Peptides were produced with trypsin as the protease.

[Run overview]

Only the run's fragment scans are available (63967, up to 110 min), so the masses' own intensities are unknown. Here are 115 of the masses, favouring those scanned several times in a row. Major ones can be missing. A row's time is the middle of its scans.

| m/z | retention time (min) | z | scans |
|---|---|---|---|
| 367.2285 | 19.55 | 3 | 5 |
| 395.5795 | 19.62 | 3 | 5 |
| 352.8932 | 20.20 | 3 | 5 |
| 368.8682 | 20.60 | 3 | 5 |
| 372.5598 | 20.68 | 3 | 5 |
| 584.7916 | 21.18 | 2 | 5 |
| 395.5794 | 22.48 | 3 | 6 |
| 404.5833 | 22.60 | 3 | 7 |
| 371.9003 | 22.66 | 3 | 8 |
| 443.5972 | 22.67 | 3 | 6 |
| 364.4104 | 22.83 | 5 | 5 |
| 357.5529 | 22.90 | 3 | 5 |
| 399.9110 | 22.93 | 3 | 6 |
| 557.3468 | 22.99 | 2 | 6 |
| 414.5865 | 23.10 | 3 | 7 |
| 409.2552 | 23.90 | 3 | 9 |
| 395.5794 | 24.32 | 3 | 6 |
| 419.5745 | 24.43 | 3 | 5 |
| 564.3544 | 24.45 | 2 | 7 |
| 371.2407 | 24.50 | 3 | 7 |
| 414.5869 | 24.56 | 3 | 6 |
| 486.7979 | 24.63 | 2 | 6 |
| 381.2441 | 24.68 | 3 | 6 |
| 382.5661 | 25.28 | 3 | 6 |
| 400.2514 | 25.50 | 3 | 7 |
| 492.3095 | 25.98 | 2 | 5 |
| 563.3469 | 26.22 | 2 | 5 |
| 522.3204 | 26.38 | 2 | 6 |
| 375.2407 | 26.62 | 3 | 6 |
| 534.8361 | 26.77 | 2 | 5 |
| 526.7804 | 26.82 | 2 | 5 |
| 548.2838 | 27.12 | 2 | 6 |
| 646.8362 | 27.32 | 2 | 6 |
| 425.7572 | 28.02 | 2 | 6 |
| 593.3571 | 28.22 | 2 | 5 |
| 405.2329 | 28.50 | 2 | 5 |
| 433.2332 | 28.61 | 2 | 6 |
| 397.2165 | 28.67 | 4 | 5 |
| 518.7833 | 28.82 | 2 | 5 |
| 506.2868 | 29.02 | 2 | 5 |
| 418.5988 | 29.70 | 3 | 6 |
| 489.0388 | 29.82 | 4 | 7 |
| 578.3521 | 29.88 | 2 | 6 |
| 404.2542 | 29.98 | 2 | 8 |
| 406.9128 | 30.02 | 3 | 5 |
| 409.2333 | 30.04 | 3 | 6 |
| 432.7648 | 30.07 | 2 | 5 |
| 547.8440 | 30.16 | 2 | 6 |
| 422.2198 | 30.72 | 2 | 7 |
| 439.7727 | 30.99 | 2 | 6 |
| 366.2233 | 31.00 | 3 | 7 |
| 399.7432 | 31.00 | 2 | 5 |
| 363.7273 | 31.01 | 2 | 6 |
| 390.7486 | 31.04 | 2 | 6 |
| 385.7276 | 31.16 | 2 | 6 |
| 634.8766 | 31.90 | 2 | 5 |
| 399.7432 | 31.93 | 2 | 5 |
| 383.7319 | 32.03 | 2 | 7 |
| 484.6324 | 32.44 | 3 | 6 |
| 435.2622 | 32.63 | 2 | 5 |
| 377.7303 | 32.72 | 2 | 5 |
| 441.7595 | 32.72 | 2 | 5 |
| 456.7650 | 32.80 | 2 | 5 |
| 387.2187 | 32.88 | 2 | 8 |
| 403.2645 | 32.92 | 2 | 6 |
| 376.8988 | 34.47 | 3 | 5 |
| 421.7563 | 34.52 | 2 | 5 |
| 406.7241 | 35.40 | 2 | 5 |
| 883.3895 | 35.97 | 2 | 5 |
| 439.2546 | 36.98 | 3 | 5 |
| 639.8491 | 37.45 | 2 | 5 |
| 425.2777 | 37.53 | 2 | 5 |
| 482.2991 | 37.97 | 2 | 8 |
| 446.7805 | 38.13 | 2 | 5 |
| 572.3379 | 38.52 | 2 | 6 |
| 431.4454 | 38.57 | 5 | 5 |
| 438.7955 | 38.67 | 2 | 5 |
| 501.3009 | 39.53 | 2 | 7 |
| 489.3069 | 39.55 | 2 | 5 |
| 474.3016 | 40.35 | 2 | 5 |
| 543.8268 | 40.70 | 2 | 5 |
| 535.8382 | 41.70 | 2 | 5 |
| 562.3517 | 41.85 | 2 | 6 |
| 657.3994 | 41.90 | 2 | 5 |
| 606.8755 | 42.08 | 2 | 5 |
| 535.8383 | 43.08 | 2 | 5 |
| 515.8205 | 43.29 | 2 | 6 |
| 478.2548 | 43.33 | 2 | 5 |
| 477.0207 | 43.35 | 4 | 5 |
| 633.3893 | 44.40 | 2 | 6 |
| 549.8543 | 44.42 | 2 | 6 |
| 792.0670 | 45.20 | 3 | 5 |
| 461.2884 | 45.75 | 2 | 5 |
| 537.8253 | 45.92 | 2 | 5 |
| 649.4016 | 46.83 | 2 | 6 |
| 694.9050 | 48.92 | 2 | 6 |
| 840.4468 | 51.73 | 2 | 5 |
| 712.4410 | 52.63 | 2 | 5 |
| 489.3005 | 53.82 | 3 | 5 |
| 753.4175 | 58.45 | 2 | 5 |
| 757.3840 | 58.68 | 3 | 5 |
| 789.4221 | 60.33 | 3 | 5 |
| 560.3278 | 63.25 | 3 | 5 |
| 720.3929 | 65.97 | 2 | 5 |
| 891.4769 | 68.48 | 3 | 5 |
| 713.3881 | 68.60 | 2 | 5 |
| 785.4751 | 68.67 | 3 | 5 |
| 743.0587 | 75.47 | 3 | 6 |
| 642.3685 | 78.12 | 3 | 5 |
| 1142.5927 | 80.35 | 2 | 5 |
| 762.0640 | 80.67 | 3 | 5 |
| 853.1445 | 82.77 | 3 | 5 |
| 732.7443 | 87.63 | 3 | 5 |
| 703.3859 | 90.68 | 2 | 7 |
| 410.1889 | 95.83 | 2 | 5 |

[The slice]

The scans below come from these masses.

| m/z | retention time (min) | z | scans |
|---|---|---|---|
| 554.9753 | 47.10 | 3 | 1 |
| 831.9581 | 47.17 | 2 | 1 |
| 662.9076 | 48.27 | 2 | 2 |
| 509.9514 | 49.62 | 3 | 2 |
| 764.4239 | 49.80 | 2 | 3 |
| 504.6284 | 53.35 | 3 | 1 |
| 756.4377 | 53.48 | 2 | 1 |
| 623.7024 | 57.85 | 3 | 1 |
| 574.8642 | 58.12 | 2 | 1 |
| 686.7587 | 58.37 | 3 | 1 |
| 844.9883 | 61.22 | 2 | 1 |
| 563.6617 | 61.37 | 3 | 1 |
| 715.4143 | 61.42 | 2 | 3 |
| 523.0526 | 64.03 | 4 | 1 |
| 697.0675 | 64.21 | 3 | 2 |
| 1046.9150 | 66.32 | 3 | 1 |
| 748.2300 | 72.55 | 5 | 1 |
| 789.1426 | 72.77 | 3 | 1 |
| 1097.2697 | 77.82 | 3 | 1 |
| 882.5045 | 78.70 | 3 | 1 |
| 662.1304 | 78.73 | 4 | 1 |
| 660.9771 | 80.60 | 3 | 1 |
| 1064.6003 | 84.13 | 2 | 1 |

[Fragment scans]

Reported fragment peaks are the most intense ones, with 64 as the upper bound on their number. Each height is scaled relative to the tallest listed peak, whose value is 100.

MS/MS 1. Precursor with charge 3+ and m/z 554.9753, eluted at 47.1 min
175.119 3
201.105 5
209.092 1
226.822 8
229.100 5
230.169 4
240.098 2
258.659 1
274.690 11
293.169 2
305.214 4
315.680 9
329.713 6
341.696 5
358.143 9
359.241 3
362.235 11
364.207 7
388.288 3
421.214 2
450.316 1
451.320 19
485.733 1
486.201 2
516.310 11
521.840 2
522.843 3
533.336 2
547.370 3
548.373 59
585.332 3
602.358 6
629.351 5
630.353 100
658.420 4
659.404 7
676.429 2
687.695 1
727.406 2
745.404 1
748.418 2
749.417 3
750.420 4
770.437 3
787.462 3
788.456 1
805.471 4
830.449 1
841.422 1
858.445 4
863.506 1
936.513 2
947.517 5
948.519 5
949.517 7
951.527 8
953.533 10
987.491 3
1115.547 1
Proposed peptide: [+304.2071]-GPGNPMEQPK[+304.2071] - high, 99%
Marked peaks:
630.353  b4
548.373  y2
451.320  y1
516.310  b3
362.235  b1
274.690  y2²⁺
358.143  PME internal
659.404  y3-NH3
602.358  a4
201.105  PM-CO internal
229.100  PM internal
305.214  whole tag
805.471  y4
858.445  b6
658.420  y3-H2O
987.491  b7
787.462  y4-H2O
676.429  y3
486.201  PMEQ internal
727.406  b5
936.513  y5
841.422  b6-NH3
830.449  a6
1115.547  b8

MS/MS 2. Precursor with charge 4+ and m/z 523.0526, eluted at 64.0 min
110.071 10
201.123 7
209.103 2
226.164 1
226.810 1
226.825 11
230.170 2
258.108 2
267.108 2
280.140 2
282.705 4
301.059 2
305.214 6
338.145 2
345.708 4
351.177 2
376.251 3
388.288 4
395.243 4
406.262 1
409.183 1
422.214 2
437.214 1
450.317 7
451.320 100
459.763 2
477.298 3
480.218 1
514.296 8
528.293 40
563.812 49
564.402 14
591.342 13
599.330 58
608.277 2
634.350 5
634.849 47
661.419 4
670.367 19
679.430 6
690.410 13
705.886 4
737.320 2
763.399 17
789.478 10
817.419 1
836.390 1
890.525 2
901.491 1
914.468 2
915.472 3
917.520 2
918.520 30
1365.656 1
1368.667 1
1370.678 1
Proposed peptide: [+304.2071]-TANVVEHAAAAADLK[+304.2071] - high, 99%
Marked peaks:
451.320  y1
599.330  b9²⁺
563.812  b8²⁺
634.849  b10²⁺
528.293  b7²⁺
918.520  b6
670.367  b11²⁺
763.399  b13²⁺
564.402  y2
690.410  b4
591.342  b3
789.478  b5
110.071  immonium H
679.430  y3
305.214  whole tag
282.705  y2²⁺
705.886  b12²⁺
661.419  y3-H2O
477.298  b2
890.525  a6
258.108  AAD internal
267.108  EH internal
209.103  HA internal
280.140  HAA internal
351.177  HAAA internal
338.145  EHA internal
406.262  b1
409.183  EHAA internal
226.164  y1²⁺
437.214  VEHA internal
901.491  b6-NH3

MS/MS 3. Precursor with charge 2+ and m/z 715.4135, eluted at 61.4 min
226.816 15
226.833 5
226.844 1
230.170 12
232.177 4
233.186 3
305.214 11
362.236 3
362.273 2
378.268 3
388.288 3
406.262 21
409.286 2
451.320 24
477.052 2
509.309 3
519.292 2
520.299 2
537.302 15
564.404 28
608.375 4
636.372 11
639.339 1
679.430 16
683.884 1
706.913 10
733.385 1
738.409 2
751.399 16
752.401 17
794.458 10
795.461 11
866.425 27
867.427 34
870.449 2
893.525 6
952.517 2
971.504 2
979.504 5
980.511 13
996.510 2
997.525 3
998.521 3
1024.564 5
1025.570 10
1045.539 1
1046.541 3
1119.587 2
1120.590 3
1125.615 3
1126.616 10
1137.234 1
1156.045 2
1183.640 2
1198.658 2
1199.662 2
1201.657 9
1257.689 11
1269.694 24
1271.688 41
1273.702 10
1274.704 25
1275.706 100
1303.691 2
Proposed peptide: [+304.2071]-TMVDDLK[+304.2071] - high, 99%
Marked peaks:
564.404  y2
866.425  b5
451.320  y1
406.262  b1
679.430  y3
751.399  b4
537.302  b2
636.372  b3
305.214  whole tag
794.458  y4
893.525  y5
979.504  b6
1024.564  y6
608.375  a3
509.309  a2
378.268  a1
519.292  b2-H2O
733.385  b4-H2O

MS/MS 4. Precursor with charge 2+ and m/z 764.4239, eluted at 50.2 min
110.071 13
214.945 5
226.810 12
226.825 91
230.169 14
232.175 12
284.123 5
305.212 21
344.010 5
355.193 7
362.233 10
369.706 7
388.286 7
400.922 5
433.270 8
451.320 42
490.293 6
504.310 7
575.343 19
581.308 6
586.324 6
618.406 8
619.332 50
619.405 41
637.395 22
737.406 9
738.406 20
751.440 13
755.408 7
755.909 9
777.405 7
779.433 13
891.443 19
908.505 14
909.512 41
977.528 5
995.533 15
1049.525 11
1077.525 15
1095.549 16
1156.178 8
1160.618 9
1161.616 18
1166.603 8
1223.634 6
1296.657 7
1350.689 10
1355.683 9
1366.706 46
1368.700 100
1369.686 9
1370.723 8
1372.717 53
Proposed peptide: [+304.2071]-GAADGTNWK[+304.2071] - high, 99%
Marked peaks:
619.332  b4
451.320  y1
909.512  y5
637.395  y2
305.212  whole tag
891.443  b7
1077.525  b8
751.440  y3
1049.525  a8
362.233  b1
755.909  precursor-NH3²⁺
1166.603  y8
433.270  b2
777.405  b6
755.408  precursor-H2O²⁺
504.310  b3

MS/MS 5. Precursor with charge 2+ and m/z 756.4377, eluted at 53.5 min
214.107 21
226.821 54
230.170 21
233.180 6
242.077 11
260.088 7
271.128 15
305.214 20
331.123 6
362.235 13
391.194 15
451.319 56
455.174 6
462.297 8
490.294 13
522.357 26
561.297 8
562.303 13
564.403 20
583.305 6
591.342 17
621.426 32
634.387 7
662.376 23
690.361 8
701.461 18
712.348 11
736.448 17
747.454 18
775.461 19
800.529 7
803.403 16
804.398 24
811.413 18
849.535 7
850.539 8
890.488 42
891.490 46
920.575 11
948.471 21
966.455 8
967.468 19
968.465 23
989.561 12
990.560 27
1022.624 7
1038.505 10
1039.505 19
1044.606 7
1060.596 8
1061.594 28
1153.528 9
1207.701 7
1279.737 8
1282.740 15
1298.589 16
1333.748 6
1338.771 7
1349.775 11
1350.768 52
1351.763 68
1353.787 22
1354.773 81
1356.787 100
Proposed peptide: [+304.2071]-YDEVHLK[+304.2071] - fairly high, 90%
Marked peaks:
451.319  y1
948.471  b5
564.403  y2
305.214  whole tag
701.461  y3
811.413  b4
712.348  b3
1044.606  y6
800.529  y4
583.305  b2
Probably co-isolated: [+304.2071]-GQTALDVAK[+304.2071], 2+, precursor 755.96. Ions: b2 490.294, y2 522.357, b3 591.342, y3 621.426, b4 662.376, y4 736.448, b5 775.461, y5 849.535, b6 890.488, y6 920.575, b7 989.561, b8 1060.596

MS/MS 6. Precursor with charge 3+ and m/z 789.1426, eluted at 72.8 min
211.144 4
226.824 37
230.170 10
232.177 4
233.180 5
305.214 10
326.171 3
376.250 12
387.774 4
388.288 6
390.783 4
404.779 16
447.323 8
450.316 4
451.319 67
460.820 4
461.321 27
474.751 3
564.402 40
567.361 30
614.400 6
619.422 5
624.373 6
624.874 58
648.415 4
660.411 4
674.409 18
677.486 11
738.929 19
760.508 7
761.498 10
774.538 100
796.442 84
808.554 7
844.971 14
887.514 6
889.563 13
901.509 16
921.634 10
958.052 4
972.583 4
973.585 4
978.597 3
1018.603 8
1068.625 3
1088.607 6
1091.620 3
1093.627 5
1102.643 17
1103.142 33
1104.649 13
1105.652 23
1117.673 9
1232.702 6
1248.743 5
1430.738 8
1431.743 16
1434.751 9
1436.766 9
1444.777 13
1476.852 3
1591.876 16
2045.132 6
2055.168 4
Proposed peptide: [+304.2071]-AK[+304.2071]LPDDVEDPLIK[+304.2071] - high, 99%
Marked peaks:
774.538  y4
796.442  b9²⁺
451.319  y1
624.874  b6²⁺
564.402  y2
567.361  b5²⁺
461.321  b3²⁺
738.929  b8²⁺
674.409  b7²⁺
901.509  b11²⁺
404.779  b2²⁺
1591.876  b9
844.971  b10²⁺
889.563  y5
1444.777  y10
376.250  b1
677.486  y3
921.634  b3
305.214  whole tag
1117.673  y7
1018.603  y6
808.554  b2
1232.702  y8
1248.743  b6
387.774  y4²⁺
211.144  LP internal
958.052  b12²⁺
1476.852  b8
326.171  LPD internal

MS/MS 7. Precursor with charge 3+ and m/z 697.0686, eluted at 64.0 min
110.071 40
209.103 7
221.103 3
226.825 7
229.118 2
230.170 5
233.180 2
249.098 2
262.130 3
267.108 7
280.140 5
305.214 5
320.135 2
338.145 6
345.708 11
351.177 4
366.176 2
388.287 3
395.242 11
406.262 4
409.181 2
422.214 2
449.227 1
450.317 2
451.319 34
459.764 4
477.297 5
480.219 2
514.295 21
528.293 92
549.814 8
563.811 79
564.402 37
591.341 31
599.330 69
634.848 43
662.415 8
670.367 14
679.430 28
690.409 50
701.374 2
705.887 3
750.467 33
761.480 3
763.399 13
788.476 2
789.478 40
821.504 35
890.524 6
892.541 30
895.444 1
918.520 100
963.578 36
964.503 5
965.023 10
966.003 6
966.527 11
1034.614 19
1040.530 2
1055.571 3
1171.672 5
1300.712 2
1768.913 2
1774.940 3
The same neutral mass as scan 2, in a different charge state and at about the same time. Recurring here: scan 2's b9²⁺, b10²⁺, b11²⁺, b12²⁺, b13²⁺, y1, y2 and y3.
Proposed peptide: [+304.2071]-TANVVEHAAAAADLK[+304.2071] - high, 99%
Marked peaks:
918.520  b6
528.293  b7²⁺
563.811  b8²⁺
599.330  b9²⁺
690.409  b4
634.848  b10²⁺
789.478  b5
110.071  immonium H
564.402  y2
963.578  y7
821.504  y5
451.319  y1
750.467  y4
591.341  b3
892.541  y6
679.430  y3
1034.614  y8
670.367  b11²⁺
763.399  b13²⁺
662.415  a4
209.103  HA internal
267.108  EH internal
890.524  a6
338.145  EHA internal
477.297  b2
305.214  whole tag
1171.672  y9
280.140  HAA internal
406.262  b1
351.177  HAAA internal
1055.571  b7
705.887  b12²⁺
761.480  a5
229.118  VE internal
409.181  EHAA internal
249.098  EH-H2O internal
1300.712  y10
366.176  VEH internal
320.135  EHA-H2O internal

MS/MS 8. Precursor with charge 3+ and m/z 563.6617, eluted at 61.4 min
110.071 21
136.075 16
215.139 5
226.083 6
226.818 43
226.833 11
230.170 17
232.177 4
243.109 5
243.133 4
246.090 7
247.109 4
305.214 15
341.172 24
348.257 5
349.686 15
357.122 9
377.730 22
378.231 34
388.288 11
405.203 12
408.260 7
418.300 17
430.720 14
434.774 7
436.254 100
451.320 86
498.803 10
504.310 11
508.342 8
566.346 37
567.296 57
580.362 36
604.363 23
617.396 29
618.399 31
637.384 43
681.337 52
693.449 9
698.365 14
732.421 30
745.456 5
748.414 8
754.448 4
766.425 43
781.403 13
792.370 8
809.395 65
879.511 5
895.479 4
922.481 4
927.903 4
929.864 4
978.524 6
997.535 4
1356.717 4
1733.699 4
Proposed peptide: [+304.2071]-IGEQYTIEK[+304.2071] - high, 99%
Marked peaks:
451.320  y1
580.362  y2
732.421  b4
604.363  b3
418.300  b1
136.075  immonium Y
305.214  whole tag
693.449  y3
978.524  b6-H2O
895.479  b5
Probably co-isolated: [+304.2071]-MMNQIEADK[+304.2071], 3+, precursor 563.30. Ions: y2 566.346, b2 567.296, y3 637.384, b3 681.337, y4 766.425, b4 809.395, y5 879.511, b5 922.481

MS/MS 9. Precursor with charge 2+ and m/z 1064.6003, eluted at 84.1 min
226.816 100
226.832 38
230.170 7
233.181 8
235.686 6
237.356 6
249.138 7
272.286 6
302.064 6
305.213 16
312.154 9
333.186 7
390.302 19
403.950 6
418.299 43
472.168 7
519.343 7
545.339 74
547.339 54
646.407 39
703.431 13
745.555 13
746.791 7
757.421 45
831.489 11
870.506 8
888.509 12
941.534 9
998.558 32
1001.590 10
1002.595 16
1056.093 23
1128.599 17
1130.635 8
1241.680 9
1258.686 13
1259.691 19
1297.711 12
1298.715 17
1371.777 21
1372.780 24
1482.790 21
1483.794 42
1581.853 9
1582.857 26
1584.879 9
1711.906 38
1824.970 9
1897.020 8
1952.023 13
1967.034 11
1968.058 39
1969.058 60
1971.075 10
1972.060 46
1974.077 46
Proposed peptide: [+304.2071]-IEVGQGLEGAIPDVIASR - high, 99%
Marked peaks:
545.339  y5
547.339  b2
757.421  y7
418.299  b1
646.407  b3
998.558  y10
1372.780  b11 M+1
1056.093  precursor-NH3²⁺
1371.777  b11
1482.790  y15
1259.691  b10 M+1
390.302  a1
1298.715  y13 M+1
305.213  whole tag
1258.686  b10
703.431  b4
1297.711  y13
888.509  b6
831.489  b5
1001.590  b7
1241.680  b10-NH3
312.154  PDV internal
941.534  y9
1581.853  y16
1130.635  b8
870.506  y8
519.343  a2
333.186  y3

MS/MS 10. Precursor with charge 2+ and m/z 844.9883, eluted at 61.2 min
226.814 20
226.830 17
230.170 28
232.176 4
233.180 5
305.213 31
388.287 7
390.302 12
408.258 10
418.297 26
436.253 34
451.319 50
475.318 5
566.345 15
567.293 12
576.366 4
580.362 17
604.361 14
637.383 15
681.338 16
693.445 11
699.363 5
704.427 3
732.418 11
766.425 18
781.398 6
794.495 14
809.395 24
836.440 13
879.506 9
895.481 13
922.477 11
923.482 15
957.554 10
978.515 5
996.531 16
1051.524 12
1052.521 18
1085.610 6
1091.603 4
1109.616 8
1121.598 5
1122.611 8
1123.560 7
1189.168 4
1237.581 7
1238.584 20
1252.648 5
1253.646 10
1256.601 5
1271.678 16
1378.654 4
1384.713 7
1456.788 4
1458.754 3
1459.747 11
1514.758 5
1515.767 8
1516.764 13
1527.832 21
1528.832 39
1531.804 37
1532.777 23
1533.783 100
The same neutral mass as scan 8, at another charge and at about the same time. The peaks in common include scan 8's b1, b3, b4, b5, y1, y2 and y3.
Proposed peptide: [+304.2071]-IGEQYTIEK[+304.2071] - high, 99%
Marked peaks:
451.319  y1
305.213  whole tag
418.297  b1
580.362  y2
1271.678  y8
996.531  b6
604.361  b3
794.495  y4
895.481  b5
390.302  a1
732.418  b4
693.445  y3
957.554  y5
1109.616  b7
1085.610  y6
475.318  b2
978.515  b6-H2O
576.366  a3
1091.603  b7-H2O
704.427  a4
Probably co-isolated: [+304.2071]-MMNQIEADK[+304.2071], 2+, precursor 844.45. Ions: y2 566.345, b2 567.293, y3 637.383, b3 681.338, y4 766.425, b4 809.395, y5 879.506, b5 922.477, b6 1051.524, b8 1237.581, y8 1252.648

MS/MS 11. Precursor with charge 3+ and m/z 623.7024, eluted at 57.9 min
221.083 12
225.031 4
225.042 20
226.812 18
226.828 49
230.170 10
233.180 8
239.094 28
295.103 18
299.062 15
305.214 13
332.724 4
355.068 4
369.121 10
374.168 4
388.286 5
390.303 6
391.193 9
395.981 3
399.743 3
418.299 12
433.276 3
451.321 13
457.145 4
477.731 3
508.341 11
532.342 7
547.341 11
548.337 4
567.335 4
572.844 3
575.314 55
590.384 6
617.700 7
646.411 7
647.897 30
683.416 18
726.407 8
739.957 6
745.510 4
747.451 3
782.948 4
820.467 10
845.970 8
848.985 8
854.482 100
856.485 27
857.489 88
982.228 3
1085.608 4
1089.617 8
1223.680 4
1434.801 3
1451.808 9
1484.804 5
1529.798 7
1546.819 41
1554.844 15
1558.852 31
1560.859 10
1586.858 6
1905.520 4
Proposed peptide: [+304.2071]-IEVTK[+304.2071]DAISER - high, 99%
Marked peaks:
575.314  y5
647.897  b6²⁺
683.416  b7²⁺
305.214  whole tag
418.299  b1
547.341  b2
391.193  y3
1451.808  y10
726.407  y10²⁺
617.700  precursor-H2O³⁺
646.411  b3
590.384  b5²⁺
390.303  a1
739.957  b8²⁺
374.168  y3-NH3
747.451  b4

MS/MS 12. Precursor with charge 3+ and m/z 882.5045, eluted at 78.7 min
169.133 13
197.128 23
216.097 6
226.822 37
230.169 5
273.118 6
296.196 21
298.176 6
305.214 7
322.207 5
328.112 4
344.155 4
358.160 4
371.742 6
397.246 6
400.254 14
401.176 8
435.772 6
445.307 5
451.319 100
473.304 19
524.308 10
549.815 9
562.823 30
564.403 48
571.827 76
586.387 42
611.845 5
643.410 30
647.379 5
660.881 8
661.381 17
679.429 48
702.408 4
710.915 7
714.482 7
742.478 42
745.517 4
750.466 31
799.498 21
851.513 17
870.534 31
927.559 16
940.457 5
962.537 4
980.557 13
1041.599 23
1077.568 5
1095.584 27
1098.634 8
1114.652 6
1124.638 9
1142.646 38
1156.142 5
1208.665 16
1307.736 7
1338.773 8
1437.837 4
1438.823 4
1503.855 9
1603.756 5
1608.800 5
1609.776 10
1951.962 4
Proposed peptide: [+304.2071]-PAIGVGAGNTPVVIDETADIK[+304.2071] - high, 99%
Marked peaks:
451.319  y1
564.403  y2
679.429  y3
586.387  b3
742.478  b5
1142.646  b10
750.466  y4
870.534  b7
643.410  b4
1095.584  y7
197.128  PV internal
1041.599  b9
799.498  b6
296.196  PVV internal
473.304  b2
851.513  y5
927.559  b8
1208.665  y8
980.557  y6
169.133  PV-CO internal
524.308  PVVID internal
1124.638  b10-H2O
1503.855  y11
1338.773  b12
1307.736  y9
305.214  whole tag
714.482  a5
1114.652  a10
216.097  NT internal
298.176  TPV internal
397.246  TPVV internal
273.118  GNT internal
1077.568  y7-H2O
445.307  a2
344.155  AGNT internal
1437.837  b13
358.160  IDE internal

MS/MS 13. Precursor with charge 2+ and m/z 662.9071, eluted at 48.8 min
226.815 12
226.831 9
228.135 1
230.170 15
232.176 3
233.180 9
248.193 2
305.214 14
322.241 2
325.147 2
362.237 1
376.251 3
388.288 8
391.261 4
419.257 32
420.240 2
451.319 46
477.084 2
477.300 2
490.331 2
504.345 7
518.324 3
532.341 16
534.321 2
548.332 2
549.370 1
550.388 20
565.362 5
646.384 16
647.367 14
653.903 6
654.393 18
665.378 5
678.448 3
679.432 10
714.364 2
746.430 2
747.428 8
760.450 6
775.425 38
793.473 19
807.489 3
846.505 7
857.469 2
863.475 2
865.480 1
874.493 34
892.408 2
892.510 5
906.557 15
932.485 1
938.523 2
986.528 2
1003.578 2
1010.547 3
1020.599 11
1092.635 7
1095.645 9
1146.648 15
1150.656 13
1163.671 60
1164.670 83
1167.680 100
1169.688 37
Proposed peptide: [+304.2071]-GGVEINK[+304.2071] - fairly high, 85% or another sequence or form - very low, 15%
Marked peaks:
451.319  y1
874.493  b6
419.257  b2
654.393  precursor-NH3²⁺
906.557  y5
305.214  whole tag
647.367  b4
653.903  precursor-H2O²⁺
760.450  b5
565.362  y2
391.261  a2
678.448  y3
518.324  b3
807.489  y4
857.469  b6-NH3
490.331  a3
548.332  y2-NH3
362.237  b1

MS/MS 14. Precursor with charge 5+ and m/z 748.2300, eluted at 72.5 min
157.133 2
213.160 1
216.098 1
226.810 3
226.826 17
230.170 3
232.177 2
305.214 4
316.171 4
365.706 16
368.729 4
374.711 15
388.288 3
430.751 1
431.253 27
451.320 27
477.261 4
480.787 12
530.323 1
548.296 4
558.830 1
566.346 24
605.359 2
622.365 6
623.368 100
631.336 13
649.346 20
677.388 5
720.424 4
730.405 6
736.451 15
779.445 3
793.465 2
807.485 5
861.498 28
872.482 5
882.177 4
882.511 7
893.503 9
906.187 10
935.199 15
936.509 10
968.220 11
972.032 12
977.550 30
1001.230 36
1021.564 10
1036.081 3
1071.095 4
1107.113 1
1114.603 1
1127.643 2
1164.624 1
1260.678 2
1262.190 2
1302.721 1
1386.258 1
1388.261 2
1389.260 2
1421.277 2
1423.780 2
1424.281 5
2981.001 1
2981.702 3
Proposed peptide: [+304.2071]-GDATVLVVGADDK[+304.2071]VETRPIVASQAIGDK[+304.2071] - fairly high, 90%
Marked peaks:
623.368  y3
1001.230  b24³⁺
977.550  b23³⁺
861.498  b6
451.320  y1
566.346  y2
649.346  b4
736.451  y4
631.336  b4-H2O
893.503  y20³⁺
882.511  b20³⁺ M+1
730.405  b5-H2O
807.485  y5
882.177  b20³⁺
305.214  whole tag
477.261  b2
368.729  y4²⁺
548.296  b3
605.359  y3-H2O
216.098  SQ internal
213.160  VL internal
1302.721  b11

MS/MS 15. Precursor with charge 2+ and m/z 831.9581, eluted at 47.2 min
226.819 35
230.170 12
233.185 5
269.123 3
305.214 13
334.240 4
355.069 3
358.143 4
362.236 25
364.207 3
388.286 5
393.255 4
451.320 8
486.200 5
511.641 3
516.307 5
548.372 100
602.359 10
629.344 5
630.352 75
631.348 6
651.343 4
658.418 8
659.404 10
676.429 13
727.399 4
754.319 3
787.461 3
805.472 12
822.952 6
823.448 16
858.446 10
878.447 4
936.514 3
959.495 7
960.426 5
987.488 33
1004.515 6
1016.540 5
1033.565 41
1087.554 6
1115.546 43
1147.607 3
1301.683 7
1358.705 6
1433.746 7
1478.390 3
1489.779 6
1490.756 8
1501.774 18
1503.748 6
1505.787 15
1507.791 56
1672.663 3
Same neutral mass as scan 1, in a different charge state and at about the same time. Recurring here: scan 1's b6, b7, b8, y1, y2, y3, y4 and y5.
Proposed peptide: [+304.2071]-GPGNPMEQPK[+304.2071] - high, 99%
Marked peaks:
548.372  y2
630.352  b4
1115.546  b8
1033.565  y6
987.488  b7
362.236  b1
823.448  precursor-NH3²⁺
676.429  y3
305.214  whole tag
805.472  y4
858.446  b6
659.404  y3-NH3
602.359  a4
451.320  y1
658.418  y3-H2O
959.495  a7
1301.683  y9
822.952  precursor-H2O²⁺
1087.554  a8
1016.540  y6-NH3
516.307  b3
486.200  PMEQ internal
651.343  y9²⁺
727.399  b5
358.143  PME internal
334.240  a1
1147.607  y7
269.123  PGN internal
787.461  y4-H2O
936.514  y5

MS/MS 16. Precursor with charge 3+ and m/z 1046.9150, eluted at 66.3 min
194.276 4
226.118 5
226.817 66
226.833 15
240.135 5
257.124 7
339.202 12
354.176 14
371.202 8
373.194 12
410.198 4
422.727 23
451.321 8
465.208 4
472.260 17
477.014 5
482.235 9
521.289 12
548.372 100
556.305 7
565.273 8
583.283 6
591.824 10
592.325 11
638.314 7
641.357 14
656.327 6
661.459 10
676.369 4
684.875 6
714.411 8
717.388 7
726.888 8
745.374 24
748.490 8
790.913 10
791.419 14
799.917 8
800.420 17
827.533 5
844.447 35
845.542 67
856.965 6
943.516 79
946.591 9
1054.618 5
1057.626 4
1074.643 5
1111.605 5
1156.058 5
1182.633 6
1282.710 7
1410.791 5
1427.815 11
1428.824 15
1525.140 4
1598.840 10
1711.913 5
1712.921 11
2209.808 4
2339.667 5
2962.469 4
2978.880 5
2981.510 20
Proposed peptide: [+304.2071]-TDSHVVPAAVSTELPQQQTPSLPK[+304.2071] - high, 99%
Marked peaks:
548.372  y2
943.516  b6
845.542  y5
844.447  b5
745.374  b4
422.727  b5²⁺
472.260  b6²⁺
1428.824  y10 M+1
354.176  PQQ internal
791.419  b13-H2O²⁺ M+1
641.357  b10²⁺
339.202  LPQ internal
373.194  b4²⁺
521.289  b2
592.325  b9²⁺ M+1
1427.815  y10
1712.921  b14 M+1
661.459  y3
591.824  b9²⁺
790.913  b13-H2O²⁺
1598.840  b13
946.591  y6
482.235  PQQQ internal
799.917  b13²⁺
714.411  y10²⁺
451.321  y1
748.490  y4
556.305  b8²⁺
717.388  a4
257.124  QQ internal
684.875  b11²⁺
1182.633  b9
583.283  PQQQT internal
1074.643  y7
226.118  PQ internal
1711.913  b14
1111.605  b8
827.533  y5-H2O
240.135  PAA internal
1410.791  y10-NH3
1057.626  y7-NH3

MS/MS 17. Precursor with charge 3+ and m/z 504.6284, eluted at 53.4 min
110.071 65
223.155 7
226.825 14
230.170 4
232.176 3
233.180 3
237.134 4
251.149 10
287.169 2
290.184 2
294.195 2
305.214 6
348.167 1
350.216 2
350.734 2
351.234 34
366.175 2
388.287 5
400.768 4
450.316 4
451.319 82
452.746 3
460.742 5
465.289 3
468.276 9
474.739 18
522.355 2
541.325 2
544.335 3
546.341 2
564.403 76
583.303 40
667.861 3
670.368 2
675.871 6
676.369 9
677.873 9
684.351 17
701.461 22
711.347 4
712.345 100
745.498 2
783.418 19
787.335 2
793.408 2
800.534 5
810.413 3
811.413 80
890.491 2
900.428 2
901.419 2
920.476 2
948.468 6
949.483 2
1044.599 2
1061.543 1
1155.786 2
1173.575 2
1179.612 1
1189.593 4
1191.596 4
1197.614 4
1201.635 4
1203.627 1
The same neutral mass as scan 5, at another charge and at about the same time. The peaks in common include that scan's b3, b4, b5, y1, y2, y3, y4 and y6.
Proposed peptide: [+304.2071]-YDEVHLK[+304.2071] - high, 99%
Marked peaks:
712.345  b3
451.319  y1
811.413  b4
564.403  y2
110.071  immonium H
583.303  b2
351.234  y3²⁺
701.461  y3
783.418  a4
474.739  b5²⁺
684.351  a3
251.149  HL internal
468.276  b1
223.155  HL-CO internal
305.214  whole tag
948.468  b5
800.534  y4
237.134  VH internal
400.768  y4²⁺
465.289  y5²⁺
793.408  b4-H2O
920.476  a5
366.175  EVH internal
1044.599  y6
350.216  VHL internal
348.167  EVH-H2O internal

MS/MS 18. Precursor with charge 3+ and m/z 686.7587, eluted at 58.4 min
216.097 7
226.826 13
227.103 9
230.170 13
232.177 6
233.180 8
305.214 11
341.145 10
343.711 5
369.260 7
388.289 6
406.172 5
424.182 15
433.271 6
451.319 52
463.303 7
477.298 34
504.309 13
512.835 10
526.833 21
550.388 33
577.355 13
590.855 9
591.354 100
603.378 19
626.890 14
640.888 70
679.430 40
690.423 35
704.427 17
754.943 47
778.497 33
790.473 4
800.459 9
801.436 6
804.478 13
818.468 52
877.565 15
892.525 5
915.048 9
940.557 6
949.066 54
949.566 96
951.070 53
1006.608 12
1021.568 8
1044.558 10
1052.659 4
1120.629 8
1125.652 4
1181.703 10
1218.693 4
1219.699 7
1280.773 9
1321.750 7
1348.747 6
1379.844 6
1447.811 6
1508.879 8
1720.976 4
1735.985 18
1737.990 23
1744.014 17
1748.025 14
Proposed peptide: [+304.2071]-K[+304.2071]SEVEVVEVK[+304.2071] - high, 99%
Marked peaks:
591.354  b5²⁺
640.888  b6²⁺
451.319  y1
754.943  b8²⁺
679.430  y3
690.423  b7²⁺
477.298  b3²⁺
550.388  y2
778.497  y4
526.833  b4²⁺
877.565  y5
804.478  b9²⁺
1006.608  y6
305.214  whole tag
1181.703  b5
1280.773  b6
1508.879  b8
1321.750  y9
369.260  b1²⁺
1379.844  b7
1052.659  b4

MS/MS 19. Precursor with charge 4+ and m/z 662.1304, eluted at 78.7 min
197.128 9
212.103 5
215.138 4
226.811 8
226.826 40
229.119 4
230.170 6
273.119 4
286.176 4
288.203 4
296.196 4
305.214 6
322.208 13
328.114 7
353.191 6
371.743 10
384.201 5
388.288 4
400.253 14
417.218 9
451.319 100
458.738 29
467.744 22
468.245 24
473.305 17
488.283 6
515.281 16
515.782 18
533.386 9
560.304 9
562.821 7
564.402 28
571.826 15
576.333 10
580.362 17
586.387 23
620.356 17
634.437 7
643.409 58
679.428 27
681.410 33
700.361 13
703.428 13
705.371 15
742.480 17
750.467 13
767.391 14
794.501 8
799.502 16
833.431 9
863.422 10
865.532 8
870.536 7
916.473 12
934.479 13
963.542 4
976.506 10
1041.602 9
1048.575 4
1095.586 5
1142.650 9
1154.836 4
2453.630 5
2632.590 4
The same neutral mass as scan 12, in a different charge state and at about the same time. Recurring here: that scan's b7, b9, b10, y1, y2, y3, y4 and y7.
Proposed peptide: [+304.2071]-PAIGVGAGNTPVVIDETADIK[+304.2071] - high, 99%
Marked peaks:
451.319  y1
643.409  b4
564.402  y2
679.428  y3
586.387  b3
515.782  y18⁴⁺
473.305  b2
742.480  b5
799.502  b6
750.467  y4
1142.650  b10
1041.602  b9
870.536  b7
305.214  whole tag
1095.586  y7
296.196  PVV internal
273.119  GNT internal

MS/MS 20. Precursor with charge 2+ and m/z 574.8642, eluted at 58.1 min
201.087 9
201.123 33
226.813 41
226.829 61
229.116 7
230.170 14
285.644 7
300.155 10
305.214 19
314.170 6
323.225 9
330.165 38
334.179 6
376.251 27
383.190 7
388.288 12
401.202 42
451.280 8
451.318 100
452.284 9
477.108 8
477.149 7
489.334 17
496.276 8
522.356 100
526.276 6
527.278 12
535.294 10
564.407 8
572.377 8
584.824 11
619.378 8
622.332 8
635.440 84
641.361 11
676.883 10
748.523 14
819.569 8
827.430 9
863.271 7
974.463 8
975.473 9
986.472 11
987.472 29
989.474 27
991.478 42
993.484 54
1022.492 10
Proposed peptide: TVEAILAK[+304.2071] - high, 99%
Marked peaks:
522.356  y2
451.318  y1
635.440  y3
401.202  b4
330.165  b3
201.123  b2
305.214  whole tag
748.523  y4
300.155  VEA internal
201.087  EA internal
496.276  b5-H2O
229.116  VE internal
383.190  b4-H2O
314.170  EAI internal

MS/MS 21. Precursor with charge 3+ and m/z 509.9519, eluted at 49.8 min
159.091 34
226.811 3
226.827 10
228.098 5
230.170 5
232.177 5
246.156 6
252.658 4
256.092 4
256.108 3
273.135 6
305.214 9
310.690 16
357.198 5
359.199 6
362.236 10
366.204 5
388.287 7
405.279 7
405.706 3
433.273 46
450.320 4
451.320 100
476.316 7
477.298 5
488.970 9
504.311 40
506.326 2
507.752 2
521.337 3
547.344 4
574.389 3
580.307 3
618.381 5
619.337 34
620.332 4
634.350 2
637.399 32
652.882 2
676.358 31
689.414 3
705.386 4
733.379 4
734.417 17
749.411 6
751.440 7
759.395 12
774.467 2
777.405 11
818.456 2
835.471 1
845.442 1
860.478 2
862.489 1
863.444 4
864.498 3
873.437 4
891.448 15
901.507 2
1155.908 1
The same neutral mass as scan 4, in a different charge state and at about the same time. The peaks in common include that scan's b2, b3, b4, b6, b7, y1, y2 and y3.
Proposed peptide: [+304.2071]-GAADGTNWK[+304.2071] - high, 99%
Marked peaks:
451.320  y1
433.273  b2
504.311  b3
159.091  immonium W
619.337  b4
637.399  y2
676.358  b5
734.417  y3-NH3
310.690  y2-NH3²⁺
891.448  b7
759.395  b6-H2O
777.405  b6
362.236  b1
305.214  whole tag
405.279  a2
751.440  y3
476.316  a3
749.411  a6
873.437  b7-H2O

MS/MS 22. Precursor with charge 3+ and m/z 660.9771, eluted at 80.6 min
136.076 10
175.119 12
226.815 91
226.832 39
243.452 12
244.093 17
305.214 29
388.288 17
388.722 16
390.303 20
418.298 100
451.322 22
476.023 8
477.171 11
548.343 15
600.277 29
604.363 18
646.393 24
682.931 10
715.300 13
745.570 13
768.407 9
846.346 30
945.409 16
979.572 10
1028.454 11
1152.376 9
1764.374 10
Proposed peptide: [+304.2071]-LPMNEM[+15.9949]VMDFYDR - fairly high, 85% or [+304.2071]-LPM[+15.9949]NEMVMDFYDR - very low, 15%
Marked peaks, assuming the first:
418.298  b1
846.346  y6
305.214  whole tag
600.277  y4
646.393  b3
390.303  a1
244.093  NE internal
945.409  y7
715.300  y5
175.119  y1
1028.454  y8-CH4SO
136.076  immonium Y

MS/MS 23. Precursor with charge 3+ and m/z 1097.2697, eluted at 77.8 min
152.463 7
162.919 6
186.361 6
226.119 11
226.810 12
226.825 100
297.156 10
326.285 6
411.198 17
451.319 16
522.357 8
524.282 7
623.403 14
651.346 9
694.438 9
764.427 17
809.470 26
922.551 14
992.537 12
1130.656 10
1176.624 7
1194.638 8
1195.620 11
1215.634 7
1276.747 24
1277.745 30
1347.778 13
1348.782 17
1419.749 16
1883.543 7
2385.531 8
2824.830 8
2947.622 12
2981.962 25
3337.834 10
Proposed peptide: [+304.2071]-M[+15.9949]AQILDTTPQPAQNIAPSAVIDATAK[+304.2071] - high, 99%
Marked peaks:
1277.745  y10 M+1
809.470  y5
1276.747  y10
1348.782  y11 M+1
411.198  PAQN internal
764.427  b4
1419.749  b10
451.319  y1
623.403  y3
922.551  y6
1347.778  y11
992.537  b6
297.156  QPA internal
651.346  b3
694.438  y4
1194.638  b8
522.357  y2
1176.624  b8-H2O
524.282  PAQNI internal

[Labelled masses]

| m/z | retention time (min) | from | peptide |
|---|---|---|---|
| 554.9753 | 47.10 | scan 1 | [+304.2071]-GPGNPMEQPK[+304.2071] |
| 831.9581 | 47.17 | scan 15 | [+304.2071]-GPGNPMEQPK[+304.2071] |
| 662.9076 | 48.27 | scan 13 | [+304.2071]-GGVEINK[+304.2071] |
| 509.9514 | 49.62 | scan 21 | [+304.2071]-GAADGTNWK[+304.2071] |
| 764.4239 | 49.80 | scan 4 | [+304.2071]-GAADGTNWK[+304.2071] |
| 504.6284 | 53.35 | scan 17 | [+304.2071]-YDEVHLK[+304.2071] |
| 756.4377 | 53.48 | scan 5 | [+304.2071]-YDEVHLK[+304.2071] |
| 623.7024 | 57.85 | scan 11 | [+304.2071]-IEVTK[+304.2071]DAISER |
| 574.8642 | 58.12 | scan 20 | TVEAILAK[+304.2071] |
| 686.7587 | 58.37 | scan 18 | [+304.2071]-K[+304.2071]SEVEVVEVK[+304.2071] |
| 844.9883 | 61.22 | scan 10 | [+304.2071]-IGEQYTIEK[+304.2071] |
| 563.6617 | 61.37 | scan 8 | [+304.2071]-IGEQYTIEK[+304.2071] |
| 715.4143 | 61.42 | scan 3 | [+304.2071]-TMVDDLK[+304.2071] |
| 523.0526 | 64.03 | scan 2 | [+304.2071]-TANVVEHAAAAADLK[+304.2071] |
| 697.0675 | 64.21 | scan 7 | [+304.2071]-TANVVEHAAAAADLK[+304.2071] |
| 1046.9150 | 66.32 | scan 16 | [+304.2071]-TDSHVVPAAVSTELPQQQTPSLPK[+304.2071] |
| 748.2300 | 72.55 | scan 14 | [+304.2071]-GDATVLVVGADDK[+304.2071]VETRPIVASQAIGDK[+304.2071] |
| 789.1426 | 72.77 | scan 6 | [+304.2071]-AK[+304.2071]LPDDVEDPLIK[+304.2071] |
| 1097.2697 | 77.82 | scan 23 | [+304.2071]-M[+15.9949]AQILDTTPQPAQNIAPSAVIDATAK[+304.2071] |
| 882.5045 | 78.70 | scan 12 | [+304.2071]-PAIGVGAGNTPVVIDETADIK[+304.2071] |
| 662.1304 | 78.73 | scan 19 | [+304.2071]-PAIGVGAGNTPVVIDETADIK[+304.2071] |
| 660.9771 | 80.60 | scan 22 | [+304.2071]-LPMNEM[+15.9949]VMDFYDR (site uncertain) |
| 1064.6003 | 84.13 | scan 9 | [+304.2071]-IEVGQGLEGAIPDVIASR |